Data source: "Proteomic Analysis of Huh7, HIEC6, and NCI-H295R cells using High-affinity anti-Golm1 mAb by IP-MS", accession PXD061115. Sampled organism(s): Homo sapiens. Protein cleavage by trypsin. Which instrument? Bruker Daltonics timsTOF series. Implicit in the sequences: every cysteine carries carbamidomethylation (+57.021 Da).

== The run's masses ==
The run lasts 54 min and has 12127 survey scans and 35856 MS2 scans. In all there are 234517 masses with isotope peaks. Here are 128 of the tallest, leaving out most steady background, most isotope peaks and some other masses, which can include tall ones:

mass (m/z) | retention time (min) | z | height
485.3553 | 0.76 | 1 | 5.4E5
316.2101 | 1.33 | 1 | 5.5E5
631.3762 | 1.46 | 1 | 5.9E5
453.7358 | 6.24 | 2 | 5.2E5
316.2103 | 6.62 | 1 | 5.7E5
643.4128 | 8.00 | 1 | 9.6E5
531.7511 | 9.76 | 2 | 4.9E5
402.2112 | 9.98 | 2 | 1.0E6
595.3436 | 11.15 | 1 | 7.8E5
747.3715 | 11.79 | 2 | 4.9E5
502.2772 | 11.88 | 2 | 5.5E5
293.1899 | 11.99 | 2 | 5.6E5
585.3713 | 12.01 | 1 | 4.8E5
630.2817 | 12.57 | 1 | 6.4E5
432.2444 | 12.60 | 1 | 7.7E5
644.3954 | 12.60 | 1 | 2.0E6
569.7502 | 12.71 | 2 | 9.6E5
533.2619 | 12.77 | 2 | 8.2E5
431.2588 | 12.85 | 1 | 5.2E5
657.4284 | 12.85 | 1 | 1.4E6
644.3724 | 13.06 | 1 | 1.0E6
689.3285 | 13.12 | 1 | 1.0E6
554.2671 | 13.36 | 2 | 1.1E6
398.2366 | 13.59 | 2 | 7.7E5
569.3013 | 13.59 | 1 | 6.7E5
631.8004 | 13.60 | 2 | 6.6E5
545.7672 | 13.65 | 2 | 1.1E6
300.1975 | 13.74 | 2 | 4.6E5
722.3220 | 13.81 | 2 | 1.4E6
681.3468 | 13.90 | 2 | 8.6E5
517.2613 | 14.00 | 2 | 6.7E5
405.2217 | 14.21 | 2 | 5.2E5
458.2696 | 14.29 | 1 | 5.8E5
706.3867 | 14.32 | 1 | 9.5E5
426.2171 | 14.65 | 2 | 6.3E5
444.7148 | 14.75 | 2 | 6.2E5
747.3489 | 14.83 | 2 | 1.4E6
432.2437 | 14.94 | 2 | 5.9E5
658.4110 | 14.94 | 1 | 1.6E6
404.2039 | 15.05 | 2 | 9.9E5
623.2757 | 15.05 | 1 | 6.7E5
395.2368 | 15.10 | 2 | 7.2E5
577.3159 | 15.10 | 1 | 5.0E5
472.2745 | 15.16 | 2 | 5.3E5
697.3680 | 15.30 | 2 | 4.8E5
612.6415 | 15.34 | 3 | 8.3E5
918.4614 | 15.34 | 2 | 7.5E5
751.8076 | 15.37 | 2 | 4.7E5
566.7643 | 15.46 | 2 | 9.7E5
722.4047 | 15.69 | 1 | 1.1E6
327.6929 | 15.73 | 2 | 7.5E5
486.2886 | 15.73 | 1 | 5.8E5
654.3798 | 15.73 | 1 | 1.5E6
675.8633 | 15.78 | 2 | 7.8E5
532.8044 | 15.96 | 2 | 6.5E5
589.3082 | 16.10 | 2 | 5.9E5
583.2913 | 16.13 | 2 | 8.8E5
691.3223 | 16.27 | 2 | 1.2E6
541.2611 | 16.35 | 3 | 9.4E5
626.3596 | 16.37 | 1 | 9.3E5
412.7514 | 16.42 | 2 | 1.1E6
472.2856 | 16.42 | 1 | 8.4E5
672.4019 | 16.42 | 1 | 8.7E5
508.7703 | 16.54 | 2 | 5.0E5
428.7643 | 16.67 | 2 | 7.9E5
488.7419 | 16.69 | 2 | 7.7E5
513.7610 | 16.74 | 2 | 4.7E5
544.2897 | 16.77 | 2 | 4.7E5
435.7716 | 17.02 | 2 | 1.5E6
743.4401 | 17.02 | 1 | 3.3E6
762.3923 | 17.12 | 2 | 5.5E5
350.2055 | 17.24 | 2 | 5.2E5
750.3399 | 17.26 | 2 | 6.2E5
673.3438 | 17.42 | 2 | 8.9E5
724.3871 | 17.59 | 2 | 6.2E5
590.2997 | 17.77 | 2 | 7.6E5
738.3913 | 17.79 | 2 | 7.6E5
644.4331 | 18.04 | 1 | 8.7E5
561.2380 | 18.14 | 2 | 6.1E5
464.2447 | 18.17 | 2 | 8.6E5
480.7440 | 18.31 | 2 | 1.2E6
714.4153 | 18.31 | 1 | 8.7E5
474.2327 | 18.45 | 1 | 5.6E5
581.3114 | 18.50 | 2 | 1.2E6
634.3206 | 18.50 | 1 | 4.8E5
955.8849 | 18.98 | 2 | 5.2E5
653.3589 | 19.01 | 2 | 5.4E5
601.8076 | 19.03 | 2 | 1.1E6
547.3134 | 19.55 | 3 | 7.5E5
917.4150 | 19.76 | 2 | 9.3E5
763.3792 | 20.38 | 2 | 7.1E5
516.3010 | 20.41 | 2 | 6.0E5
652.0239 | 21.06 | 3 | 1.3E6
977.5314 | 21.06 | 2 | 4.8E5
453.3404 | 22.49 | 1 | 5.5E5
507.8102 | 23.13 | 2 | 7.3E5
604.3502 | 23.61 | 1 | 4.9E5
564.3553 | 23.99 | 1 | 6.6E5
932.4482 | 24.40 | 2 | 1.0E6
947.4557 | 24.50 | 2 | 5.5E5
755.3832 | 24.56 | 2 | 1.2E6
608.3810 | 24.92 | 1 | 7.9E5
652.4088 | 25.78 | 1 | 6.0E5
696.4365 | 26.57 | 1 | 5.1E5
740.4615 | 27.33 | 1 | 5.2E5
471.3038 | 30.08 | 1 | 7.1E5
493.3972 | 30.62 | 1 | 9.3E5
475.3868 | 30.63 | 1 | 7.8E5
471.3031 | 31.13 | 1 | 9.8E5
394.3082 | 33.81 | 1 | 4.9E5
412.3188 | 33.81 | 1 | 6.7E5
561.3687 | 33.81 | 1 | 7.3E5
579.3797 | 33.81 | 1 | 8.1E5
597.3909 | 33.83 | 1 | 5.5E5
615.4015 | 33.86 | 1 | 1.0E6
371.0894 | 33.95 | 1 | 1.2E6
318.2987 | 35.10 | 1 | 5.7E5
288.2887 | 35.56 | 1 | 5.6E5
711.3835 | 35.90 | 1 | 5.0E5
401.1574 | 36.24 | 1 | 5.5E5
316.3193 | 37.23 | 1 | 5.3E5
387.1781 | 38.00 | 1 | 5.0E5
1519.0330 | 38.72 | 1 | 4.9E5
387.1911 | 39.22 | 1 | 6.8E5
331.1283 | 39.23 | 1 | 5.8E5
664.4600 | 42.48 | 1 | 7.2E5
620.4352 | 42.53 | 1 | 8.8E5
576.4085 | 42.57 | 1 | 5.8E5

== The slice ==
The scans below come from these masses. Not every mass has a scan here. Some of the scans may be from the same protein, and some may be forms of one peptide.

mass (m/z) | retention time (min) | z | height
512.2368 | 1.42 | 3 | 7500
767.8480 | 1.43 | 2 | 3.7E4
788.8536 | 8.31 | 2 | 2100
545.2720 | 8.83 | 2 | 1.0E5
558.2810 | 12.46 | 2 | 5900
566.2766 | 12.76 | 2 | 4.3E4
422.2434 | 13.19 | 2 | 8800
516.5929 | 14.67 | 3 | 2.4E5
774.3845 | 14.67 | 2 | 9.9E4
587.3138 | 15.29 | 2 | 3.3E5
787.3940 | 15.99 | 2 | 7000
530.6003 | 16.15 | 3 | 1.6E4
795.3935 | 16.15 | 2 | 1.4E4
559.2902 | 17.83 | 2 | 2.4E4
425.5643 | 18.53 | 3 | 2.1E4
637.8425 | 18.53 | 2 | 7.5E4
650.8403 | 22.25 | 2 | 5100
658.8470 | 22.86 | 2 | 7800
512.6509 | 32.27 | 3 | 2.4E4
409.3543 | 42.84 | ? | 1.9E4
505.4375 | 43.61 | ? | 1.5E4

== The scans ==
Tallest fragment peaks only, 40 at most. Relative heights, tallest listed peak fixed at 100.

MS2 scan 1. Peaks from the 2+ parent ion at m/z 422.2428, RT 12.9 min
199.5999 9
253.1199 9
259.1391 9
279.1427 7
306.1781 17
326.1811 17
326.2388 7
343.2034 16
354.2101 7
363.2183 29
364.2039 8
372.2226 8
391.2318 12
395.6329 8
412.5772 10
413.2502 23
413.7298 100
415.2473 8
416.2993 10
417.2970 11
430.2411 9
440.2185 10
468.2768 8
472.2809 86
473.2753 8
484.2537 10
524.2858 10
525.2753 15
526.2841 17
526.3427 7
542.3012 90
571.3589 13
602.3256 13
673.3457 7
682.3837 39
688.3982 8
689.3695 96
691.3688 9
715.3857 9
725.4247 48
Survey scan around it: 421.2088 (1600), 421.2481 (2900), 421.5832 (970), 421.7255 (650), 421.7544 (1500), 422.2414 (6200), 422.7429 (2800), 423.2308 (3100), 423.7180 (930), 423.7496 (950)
Leading candidate: (+26)-KFQAPAR [weak, 60%]
Ion assignments: 326.1811: y3-NH3; 343.2034: y3; 413.7298: parent-NH3^2+; 430.2411: b3; 484.2537: b4-NH3; 525.2753: y5-NH3; 542.3012: y5; 689.3695: y6

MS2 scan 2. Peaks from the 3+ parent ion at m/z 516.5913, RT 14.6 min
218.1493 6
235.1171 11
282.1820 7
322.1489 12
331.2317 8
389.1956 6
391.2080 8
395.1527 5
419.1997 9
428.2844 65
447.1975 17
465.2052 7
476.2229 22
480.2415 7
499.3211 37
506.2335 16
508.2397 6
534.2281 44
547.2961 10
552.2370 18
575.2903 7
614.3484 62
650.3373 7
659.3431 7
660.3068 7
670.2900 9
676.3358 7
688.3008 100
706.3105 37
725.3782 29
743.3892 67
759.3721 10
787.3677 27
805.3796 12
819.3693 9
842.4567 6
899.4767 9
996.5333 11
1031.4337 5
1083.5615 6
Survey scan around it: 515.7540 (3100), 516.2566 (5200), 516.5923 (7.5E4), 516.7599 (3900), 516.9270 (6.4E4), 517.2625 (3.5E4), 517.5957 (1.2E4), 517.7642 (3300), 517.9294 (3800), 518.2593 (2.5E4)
Leading candidate: ETPHSPGVEDAPIAK [very strong, 99%]
Ion assignments: 218.1493: y2; 235.1171: PH internal; 282.1820: API internal; 322.1489: PHS internal; 331.2317: y3; 419.1997: PHSP internal; 428.2844: y4; 447.1975: b4-H2O; 465.2052: b4; 476.2229: PHSPG internal; 499.3211: y5; 534.2281: b5-H2O; 552.2370: b5; 575.2903: PHSPGV internal; 614.3484: y6; 650.3373: y13-H2O^2+; 659.3431: y13^2+; 688.3008: b7-H2O; 706.3105: b7; 725.3782: y7-H2O; 743.3892: y7; 787.3677: b8-H2O; 805.3796: b8; 842.4567: y8; 899.4767: y9; 996.5333: y10; 1031.4337: b10-H2O; 1083.5615: y11

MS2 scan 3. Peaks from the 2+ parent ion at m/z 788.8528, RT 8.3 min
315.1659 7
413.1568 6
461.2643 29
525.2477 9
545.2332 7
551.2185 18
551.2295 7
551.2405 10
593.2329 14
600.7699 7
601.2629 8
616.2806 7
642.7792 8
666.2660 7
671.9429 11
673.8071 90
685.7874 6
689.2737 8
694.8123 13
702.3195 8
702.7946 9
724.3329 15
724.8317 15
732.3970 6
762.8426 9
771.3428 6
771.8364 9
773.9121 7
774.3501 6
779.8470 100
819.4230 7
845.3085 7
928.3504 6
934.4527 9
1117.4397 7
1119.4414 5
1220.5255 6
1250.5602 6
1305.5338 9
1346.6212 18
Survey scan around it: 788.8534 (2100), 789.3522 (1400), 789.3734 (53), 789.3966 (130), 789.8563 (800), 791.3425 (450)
Leading candidate: (ac)-STPAEDDSRDSQVK [strong, 90%]
Ion assignments: 315.1659: SQV internal; 461.2643: y4; 525.2477: y9^2+; 593.2329: b11-H2O^2+; 616.2806: y11-H2O^2+; 666.2660: b12^2+; 673.8071: y12^2+; 724.3329: y13^2+; 724.8317: y13^2+ iso1; 732.3970: y6; 779.8470: parent-H2O^2+; 819.4230: y7; 845.3085: b8; 934.4527: y8; 1346.6212: y12

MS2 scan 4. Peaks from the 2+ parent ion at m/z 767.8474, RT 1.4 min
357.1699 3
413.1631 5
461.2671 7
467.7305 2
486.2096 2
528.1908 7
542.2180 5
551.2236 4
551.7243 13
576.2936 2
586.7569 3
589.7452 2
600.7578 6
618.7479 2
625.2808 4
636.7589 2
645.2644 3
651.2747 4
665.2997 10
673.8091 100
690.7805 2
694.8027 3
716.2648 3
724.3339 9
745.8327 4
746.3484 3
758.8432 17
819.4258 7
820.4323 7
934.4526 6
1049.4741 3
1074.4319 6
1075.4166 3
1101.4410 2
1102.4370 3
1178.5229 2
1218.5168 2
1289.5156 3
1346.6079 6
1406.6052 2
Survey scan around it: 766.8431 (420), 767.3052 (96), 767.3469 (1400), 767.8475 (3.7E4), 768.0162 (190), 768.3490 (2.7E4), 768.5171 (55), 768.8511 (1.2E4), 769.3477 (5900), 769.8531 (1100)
Relative to scan 3, this peptide measures about 42.01 Da lighter. The peaks in common include that scan's y4, y7, y8, y12, y12^2+ and y13^2+. Shifted by that mass, divided by the ion's charge: that scan's b12^2+ to 645.2644.
Leading candidate: STPAEDDSRDSQVK [very strong, 99%]
Ion assignments: 357.1699: b4; 413.1631: PAED internal; 461.2671: y4; 467.7305: y8^2+; 486.2096: b5; 528.1908: PAEDD internal; 576.2936: y5; 625.2808: y11^2+; 645.2644: b12^2+; 665.2997: y12-NH3^2+; 673.8091: y12^2+; 694.8027: b13^2+; 716.2648: b7; 724.3339: y13^2+; 758.8432: parent-H2O^2+; 819.4258: y7; 934.4526: y8; 1049.4741: y9; 1074.4319: b10; 1178.5229: y10; 1289.5156: b12; 1346.6079: y12

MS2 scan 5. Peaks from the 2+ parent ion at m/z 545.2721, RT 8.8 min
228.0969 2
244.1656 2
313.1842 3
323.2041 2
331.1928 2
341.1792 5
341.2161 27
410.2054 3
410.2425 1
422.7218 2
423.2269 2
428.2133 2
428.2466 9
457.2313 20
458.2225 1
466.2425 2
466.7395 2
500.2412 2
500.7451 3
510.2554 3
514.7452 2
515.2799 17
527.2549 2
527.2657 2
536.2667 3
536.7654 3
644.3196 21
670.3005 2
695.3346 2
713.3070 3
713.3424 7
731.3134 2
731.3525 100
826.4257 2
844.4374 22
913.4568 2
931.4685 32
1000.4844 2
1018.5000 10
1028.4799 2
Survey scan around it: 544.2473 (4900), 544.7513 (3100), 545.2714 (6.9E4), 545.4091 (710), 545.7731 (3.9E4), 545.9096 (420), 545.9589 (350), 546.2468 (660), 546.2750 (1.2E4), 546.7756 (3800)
Leading candidate: ASSLSESSPPK [very strong, 99%]
Ion assignments: 228.0969: b3-H2O; 244.1656: y2; 323.2041: y3-H2O; 341.1792: b4-H2O; 341.2161: y3; 422.7218: y8^2+; 423.2269: y8^2+ iso1; 428.2133: b5-H2O; 428.2466: y4; 457.2313: y9-H2O^2+; 466.2425: y9^2+; 500.7451: y10-H2O^2+; 515.2799: y5; 536.2667: parent-H2O^2+; 536.7654: parent-H2O^2+ iso1; 644.3196: y6; 713.3424: y7-H2O; 731.3134: b8-H2O; 731.3525: y7; 826.4257: y8-H2O; 844.4374: y8; 913.4568: y9-H2O; 931.4685: y9; 1000.4844: y10-H2O; 1018.5000: y10

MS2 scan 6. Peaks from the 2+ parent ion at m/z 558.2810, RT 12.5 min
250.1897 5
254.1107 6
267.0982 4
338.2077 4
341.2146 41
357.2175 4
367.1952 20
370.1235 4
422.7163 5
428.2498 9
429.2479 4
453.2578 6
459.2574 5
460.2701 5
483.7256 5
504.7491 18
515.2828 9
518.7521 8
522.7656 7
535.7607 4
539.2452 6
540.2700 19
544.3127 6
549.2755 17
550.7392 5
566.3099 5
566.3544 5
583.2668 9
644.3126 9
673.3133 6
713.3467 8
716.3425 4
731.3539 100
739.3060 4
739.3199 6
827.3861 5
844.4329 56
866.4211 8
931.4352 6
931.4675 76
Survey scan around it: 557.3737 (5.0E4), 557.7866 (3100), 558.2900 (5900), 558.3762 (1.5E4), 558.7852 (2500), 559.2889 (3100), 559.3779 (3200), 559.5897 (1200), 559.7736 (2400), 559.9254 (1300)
Compared with scan 5, this peptide measures about 26.02 Da heavier. The peaks in common include that scan's y3, y4, y5, y6, y7, y8, y8^2+ and y9.
Leading candidate: (+26)-ASSLSESSPPK [moderate, 80%]
Ion assignments: 254.1107: b3-H2O; 341.2146: y3; 367.1952: b4-H2O; 422.7163: y8^2+; 428.2498: y4; 515.2828: y5; 549.2755: parent-H2O^2+; 583.2668: b6-H2O; 644.3126: y6; 713.3467: y7-H2O; 731.3539: y7; 844.4329: y8; 931.4675: y9

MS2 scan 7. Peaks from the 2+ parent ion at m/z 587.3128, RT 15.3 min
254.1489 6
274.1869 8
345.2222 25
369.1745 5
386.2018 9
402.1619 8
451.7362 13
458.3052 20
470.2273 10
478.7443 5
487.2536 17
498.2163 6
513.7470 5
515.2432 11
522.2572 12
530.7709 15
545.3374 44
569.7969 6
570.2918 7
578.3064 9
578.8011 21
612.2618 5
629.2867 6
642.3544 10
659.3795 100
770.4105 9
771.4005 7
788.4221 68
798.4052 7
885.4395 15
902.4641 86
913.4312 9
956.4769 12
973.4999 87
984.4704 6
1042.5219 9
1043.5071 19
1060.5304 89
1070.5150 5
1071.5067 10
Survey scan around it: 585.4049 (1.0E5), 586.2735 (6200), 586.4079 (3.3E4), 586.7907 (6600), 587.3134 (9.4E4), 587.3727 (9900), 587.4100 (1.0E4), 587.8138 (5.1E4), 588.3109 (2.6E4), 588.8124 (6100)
Leading candidate: ISANENSLAVR [very strong, 99%]
Ion assignments: 254.1489: b3-H2O; 274.1869: y2; 345.2222: y3; 369.1745: b4-NH3; 386.2018: b4; 402.1619: SANE internal; 451.7362: y8^2+; 458.3052: y4; 478.7443: y9-NH3^2+; 487.2536: y9^2+; 498.2163: b5-NH3; 515.2432: b5; 522.2572: y10-NH3^2+; 530.7709: y10^2+; 545.3374: y5; 578.3064: parent-H2O^2+; 578.8011: parent-NH3^2+; 612.2618: b6-NH3; 629.2867: b6; 642.3544: y6-NH3; 659.3795: y6; 770.4105: y7-H2O; 771.4005: y7-NH3; 788.4221: y7; 885.4395: y8-NH3; 902.4641: y8; 956.4769: y9-NH3; 973.4999: y9; 1042.5219: y10-H2O; 1043.5071: y10-NH3; 1060.5304: y10

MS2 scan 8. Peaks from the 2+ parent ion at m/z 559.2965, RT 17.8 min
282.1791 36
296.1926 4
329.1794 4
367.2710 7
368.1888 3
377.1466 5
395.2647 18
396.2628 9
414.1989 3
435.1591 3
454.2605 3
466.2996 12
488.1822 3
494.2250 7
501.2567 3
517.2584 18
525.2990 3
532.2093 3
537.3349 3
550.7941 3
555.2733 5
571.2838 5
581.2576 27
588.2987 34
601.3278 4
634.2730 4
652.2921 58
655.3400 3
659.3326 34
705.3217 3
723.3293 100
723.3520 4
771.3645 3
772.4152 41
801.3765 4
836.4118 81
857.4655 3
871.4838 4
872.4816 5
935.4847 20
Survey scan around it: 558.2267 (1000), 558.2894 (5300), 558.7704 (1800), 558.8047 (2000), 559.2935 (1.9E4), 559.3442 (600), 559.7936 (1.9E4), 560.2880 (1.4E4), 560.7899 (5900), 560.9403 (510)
Leading candidate: (+26)-VGVLAASM(ox)EAK [strong, 90%]
Ion assignments: 282.1791: b3; 329.1794: y3-H2O; 367.2710: a4; 377.1466: AASM(ox) internal; 395.2647: b4; 466.2996: b5; 494.2250: y4; 517.2584: y5-CH4SO; 537.3349: b6; 581.2576: y5; 588.2987: y6-CH4SO; 652.2921: y6; 659.3326: y7-CH4SO; 705.3217: y7-H2O; 723.3293: y7; 772.4152: y8-CH4SO; 836.4118: y8; 871.4838: y9-CH4SO; 935.4847: y9

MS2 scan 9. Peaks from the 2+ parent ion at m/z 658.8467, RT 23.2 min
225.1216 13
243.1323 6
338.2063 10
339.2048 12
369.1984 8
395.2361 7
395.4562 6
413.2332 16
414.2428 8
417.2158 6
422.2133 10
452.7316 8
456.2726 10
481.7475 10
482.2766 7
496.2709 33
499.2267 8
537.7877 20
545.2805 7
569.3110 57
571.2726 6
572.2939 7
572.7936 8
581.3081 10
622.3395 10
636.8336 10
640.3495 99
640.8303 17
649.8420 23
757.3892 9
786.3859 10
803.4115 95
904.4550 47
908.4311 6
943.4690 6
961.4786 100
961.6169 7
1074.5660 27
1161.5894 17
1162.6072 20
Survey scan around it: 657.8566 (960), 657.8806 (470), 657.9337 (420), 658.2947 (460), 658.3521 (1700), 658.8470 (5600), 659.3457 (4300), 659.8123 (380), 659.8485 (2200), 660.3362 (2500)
Leading candidate: (ac)-LSLGTYASLHGR [strong, 90%]
Ion assignments: 225.1216: b2-H2O; 243.1323: b2; 338.2063: b3-H2O; 369.1984: y3; 413.2332: b4; 452.7316: y8^2+; 482.2766: y4; 496.2709: b5-H2O; 537.7877: y10^2+; 569.3110: y5; 572.2939: y11-H2O^2+; 572.7936: y11-NH3^2+; 581.3081: y11^2+; 622.3395: y6-H2O; 640.3495: y6; 649.8420: parent-H2O^2+; 786.3859: y7-NH3; 803.4115: y7; 904.4550: y8; 943.4690: y9-H2O; 961.4786: y9; 1074.5660: y10; 1161.5894: y11

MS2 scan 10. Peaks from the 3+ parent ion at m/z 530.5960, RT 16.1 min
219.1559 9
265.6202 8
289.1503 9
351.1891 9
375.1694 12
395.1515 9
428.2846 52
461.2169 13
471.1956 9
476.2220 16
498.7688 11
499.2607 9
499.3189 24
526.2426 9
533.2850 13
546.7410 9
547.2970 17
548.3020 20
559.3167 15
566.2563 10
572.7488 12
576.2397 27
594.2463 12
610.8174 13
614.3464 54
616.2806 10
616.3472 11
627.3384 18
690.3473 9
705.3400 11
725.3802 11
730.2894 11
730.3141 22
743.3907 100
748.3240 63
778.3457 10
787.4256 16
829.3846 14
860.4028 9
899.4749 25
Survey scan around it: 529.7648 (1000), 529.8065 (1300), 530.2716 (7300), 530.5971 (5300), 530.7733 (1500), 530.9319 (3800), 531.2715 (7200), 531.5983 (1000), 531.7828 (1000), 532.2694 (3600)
Compared with scan 2, the neutral mass is about 42.01 Da heavier. The peaks in common include scan 2's y4, y5, y6, y7 and y9. Moved by the same mass: scan 2's b5 to 594.2463, b7 to 748.3240.
Leading candidate: (ac)-ETPHSPGVEDAPIAK [moderate, 80%]
Ion assignments: 428.2846: y4; 476.2220: PHSPG internal; 498.7688: y10^2+; 499.3189: y5; 533.2850: y11-H2O^2+; 566.2563: a5; 572.7488: b11-H2O^2+; 576.2397: b5-H2O; 594.2463: b5; 610.8174: y12^2+; 614.3464: y6; 725.3802: y7-H2O; 730.3141: b7-H2O; 743.3907: y7; 748.3240: b7; 829.3846: b8-H2O; 899.4749: y9

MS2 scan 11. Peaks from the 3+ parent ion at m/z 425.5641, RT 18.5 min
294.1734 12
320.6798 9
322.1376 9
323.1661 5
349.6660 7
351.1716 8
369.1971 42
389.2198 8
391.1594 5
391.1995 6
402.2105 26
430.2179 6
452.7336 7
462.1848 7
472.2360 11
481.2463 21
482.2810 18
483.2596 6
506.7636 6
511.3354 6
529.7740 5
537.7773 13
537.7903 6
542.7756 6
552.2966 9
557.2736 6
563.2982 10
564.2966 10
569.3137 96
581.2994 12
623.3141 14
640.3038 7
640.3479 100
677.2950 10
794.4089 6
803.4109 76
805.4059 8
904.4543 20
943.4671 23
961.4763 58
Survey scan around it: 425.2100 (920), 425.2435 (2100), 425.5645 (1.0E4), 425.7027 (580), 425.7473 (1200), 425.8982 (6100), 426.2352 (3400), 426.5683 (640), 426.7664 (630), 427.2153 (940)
Compared with scan 9, the neutral mass is about 42.01 Da lighter. The peaks in common include that scan's y5, y6, y7, y8, y8^2+, y9, y10^2+ and y11^2+.
Leading candidate: LSLGTYASLHGR [very strong, 99%]
Ion assignments: 320.6798: y6^2+; 322.1376: GTY internal; 369.1971: y3; 402.2105: y7^2+; 452.7336: y8^2+; 472.2360: y9-H2O^2+; 481.2463: y9^2+; 482.2810: y4; 537.7903: y10^2+; 569.3137: y5; 581.2994: y11^2+; 623.3141: y6-NH3; 640.3479: y6; 803.4109: y7; 904.4543: y8; 943.4671: y9-H2O; 961.4763: y9

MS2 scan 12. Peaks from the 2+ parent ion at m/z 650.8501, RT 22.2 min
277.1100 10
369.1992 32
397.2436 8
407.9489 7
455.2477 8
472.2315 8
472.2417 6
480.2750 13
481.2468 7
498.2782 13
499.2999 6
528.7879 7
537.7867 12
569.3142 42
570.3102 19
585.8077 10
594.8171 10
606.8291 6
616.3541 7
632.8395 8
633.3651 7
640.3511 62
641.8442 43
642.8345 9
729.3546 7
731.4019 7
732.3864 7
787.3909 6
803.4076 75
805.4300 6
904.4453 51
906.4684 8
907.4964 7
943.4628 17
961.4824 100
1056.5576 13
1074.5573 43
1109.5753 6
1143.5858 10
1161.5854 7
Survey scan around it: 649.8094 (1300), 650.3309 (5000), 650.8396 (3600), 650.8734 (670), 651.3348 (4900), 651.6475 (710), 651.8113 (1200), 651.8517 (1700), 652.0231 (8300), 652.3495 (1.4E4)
Compared with scan 11, this peptide measures about 26.02 Da heavier. Shared peaks include that scan's y3, y5, y6, y7, y9, y9^2+ and y10^2+.
Leading candidate: (+26)-LSLGTYASLHGR [strong, 85%]
Ion assignments: 369.1992: y3; 397.2436: b4; 472.2417: y9-H2O^2+; 480.2750: b5-H2O; 481.2468: y9^2+; 528.7879: y10-H2O^2+; 537.7867: y10^2+; 569.3142: y5; 640.3511: y6; 641.8442: parent-H2O^2+; 732.3864: b7; 803.4076: y7; 943.4628: y9-H2O; 961.4824: y9; 1056.5576: y10-H2O; 1074.5573: y10; 1143.5858: y11-H2O; 1161.5854: y11

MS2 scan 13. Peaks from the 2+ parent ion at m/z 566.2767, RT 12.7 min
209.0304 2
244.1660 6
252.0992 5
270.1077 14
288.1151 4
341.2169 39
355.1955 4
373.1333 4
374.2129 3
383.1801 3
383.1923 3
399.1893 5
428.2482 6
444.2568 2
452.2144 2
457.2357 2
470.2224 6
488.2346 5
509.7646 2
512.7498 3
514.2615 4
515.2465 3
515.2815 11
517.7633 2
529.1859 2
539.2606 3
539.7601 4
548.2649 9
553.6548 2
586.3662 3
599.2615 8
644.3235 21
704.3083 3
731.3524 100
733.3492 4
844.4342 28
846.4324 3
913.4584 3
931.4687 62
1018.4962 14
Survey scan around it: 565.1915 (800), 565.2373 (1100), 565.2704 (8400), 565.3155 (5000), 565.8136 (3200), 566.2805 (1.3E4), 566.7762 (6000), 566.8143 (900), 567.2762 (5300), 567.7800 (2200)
Relative to scan 5, the neutral mass is about 42.01 Da heavier. Recurring here: scan 5's y3, y4, y5, y6, y7, y8, y9 and y10.
Leading candidate: (ac)-ASSLSESSPPK [strong, 85%]
Ion assignments: 244.1660: y2; 270.1077: b3-H2O; 288.1151: b3; 341.2169: y3; 383.1923: b4-H2O; 428.2482: y4; 457.2357: y9-H2O^2+; 470.2224: b5-H2O; 488.2346: b5; 515.2815: y5; 599.2615: b6-H2O; 644.3235: y6; 704.3083: b7; 731.3524: y7; 844.4342: y8; 913.4584: y9-H2O; 931.4687: y9; 1018.4962: y10

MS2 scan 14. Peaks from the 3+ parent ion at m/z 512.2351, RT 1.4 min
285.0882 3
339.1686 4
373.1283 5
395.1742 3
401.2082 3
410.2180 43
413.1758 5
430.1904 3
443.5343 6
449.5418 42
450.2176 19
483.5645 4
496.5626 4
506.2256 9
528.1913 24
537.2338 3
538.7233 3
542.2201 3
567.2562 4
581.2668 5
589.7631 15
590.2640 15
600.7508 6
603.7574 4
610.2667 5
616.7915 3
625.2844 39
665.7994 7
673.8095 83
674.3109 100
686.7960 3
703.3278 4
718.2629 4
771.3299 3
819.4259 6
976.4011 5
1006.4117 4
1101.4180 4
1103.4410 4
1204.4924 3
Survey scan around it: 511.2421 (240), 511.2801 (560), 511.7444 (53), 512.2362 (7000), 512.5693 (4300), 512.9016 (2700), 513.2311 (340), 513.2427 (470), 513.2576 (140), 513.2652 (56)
Same neutral mass as scan 4, at another charge and at about the same time. The peaks in common include that scan's y7, y11^2+ and y12^2+.
Leading candidate: STPAEDDSRDSQVK [strong, 90%]
Ion assignments: 339.1686: b4-H2O; 401.2082: y7-H2O^2+; 410.2180: y7^2+; 430.1904: DSQV internal; 449.5418: y12^3+; 506.2256: parent-H2O^3+; 528.1913: PAEDD internal; 589.7631: y10^2+; 590.2640: y10^2+ iso1; 625.2844: y11^2+; 673.8095: y12^2+; 674.3109: y12^2+ iso1; 819.4259: y7

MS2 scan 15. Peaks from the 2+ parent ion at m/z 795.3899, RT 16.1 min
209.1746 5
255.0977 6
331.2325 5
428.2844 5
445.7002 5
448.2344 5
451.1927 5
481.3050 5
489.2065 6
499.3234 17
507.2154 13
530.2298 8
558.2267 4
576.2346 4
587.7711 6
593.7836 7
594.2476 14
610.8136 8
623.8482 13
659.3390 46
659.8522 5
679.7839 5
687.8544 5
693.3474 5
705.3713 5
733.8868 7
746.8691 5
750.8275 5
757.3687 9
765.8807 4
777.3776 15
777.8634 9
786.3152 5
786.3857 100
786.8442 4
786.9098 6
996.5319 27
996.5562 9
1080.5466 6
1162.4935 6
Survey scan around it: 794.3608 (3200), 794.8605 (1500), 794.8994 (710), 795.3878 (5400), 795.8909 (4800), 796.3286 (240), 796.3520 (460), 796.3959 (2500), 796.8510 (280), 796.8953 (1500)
Compared with scan 2, the neutral mass is about 42.01 Da heavier. Recurring here: that scan's y3, y4, y5, y10 and y13^2+. Shifted by that mass: that scan's b4 to 507.2154, b5 to 594.2476.
Leading candidate: (ac)-ETPHSPGVEDAPIAK [strong, 85%]
Ion assignments: 255.0977: b2-H2O; 331.2325: y3; 428.2844: y4; 489.2065: b4-H2O; 499.3234: y5; 507.2154: b4; 576.2346: b5-H2O; 594.2476: b5; 610.8136: y12^2+; 659.3390: y13^2+; 786.3857: parent-H2O^2+; 996.5319: y10; 1162.4935: b11

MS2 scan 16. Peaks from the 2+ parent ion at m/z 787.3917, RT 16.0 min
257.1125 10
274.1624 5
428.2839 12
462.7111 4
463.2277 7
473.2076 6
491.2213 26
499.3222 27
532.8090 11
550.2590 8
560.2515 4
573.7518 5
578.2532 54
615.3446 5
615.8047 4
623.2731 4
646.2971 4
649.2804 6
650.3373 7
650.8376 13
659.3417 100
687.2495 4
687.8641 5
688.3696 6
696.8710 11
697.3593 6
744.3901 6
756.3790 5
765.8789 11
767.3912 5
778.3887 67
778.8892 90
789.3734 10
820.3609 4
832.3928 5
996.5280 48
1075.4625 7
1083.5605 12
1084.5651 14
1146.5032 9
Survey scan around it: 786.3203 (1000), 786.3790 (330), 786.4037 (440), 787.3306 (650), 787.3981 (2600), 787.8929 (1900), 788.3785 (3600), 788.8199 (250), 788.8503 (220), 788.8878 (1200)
Leading candidate: (+26)-ETPHSPGVEDAPIAK [very weak, 35%]
Ion assignments: 257.1125: b2; 428.2839: y4; 463.2277: a4; 473.2076: b4-H2O; 491.2213: b4; 499.3222: y5; 550.2590: a5; 573.7518: b11^2+; 578.2532: b5; 650.3373: y13-H2O^2+; 659.3417: y13^2+; 778.3887: parent-H2O^2+; 778.8892: parent-H2O^2+ iso1; 996.5280: y10; 1075.4625: b10; 1083.5605: y11; 1084.5651: y11 iso1; 1146.5032: b11

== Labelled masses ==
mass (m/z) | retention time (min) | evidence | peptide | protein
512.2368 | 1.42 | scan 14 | STPAEDDSRDSQVK | LIMA1
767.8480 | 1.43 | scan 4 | STPAEDDSRDSQVK | LIMA1
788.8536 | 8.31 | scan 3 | (ac)-STPAEDDSRDSQVK | LIMA1
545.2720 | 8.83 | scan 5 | ASSLSESSPPK | LIMA1
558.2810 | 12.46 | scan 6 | (+26)-ASSLSESSPPK (uncertain) | LIMA1, if the peptide is right
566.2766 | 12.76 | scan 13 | (ac)-ASSLSESSPPK | LIMA1
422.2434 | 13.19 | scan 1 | (+26)-KFQAPAR (uncertain) | LIMA1, if the peptide is right
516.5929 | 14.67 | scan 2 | ETPHSPGVEDAPIAK | LIMA1
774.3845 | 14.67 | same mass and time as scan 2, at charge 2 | ETPHSPGVEDAPIAK | LIMA1
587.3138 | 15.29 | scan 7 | ISANENSLAVR | LIMA1
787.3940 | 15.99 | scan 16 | (+26)-ETPHSPGVEDAPIAK (only a guess) | LIMA1, if the peptide is right
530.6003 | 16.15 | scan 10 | (ac)-ETPHSPGVEDAPIAK (uncertain) | LIMA1, if the peptide is right
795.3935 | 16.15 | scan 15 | (ac)-ETPHSPGVEDAPIAK | LIMA1
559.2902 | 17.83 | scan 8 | (+26)-VGVLAASM(ox)EAK | LIMA1
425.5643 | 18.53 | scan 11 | LSLGTYASLHGR | LIMA1
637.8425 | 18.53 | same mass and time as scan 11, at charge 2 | LSLGTYASLHGR | LIMA1
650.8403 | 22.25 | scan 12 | (+26)-LSLGTYASLHGR | LIMA1
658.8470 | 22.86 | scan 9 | (ac)-LSLGTYASLHGR | LIMA1
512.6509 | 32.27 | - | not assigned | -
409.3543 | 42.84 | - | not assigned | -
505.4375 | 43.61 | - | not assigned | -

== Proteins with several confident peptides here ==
- Scans 2, 3, 4, 5, 7, 8, 9, 11, 12, 13, 14 and 15: 6 peptides of LIM domain and actin-binding protein 1 (LIMA1, Q9UHB6). These scans cover residues 325-349, 367-377, 424-435 and 486-511 of its 759 residues. Scans 1, 6, 10 and 16 may belong here too.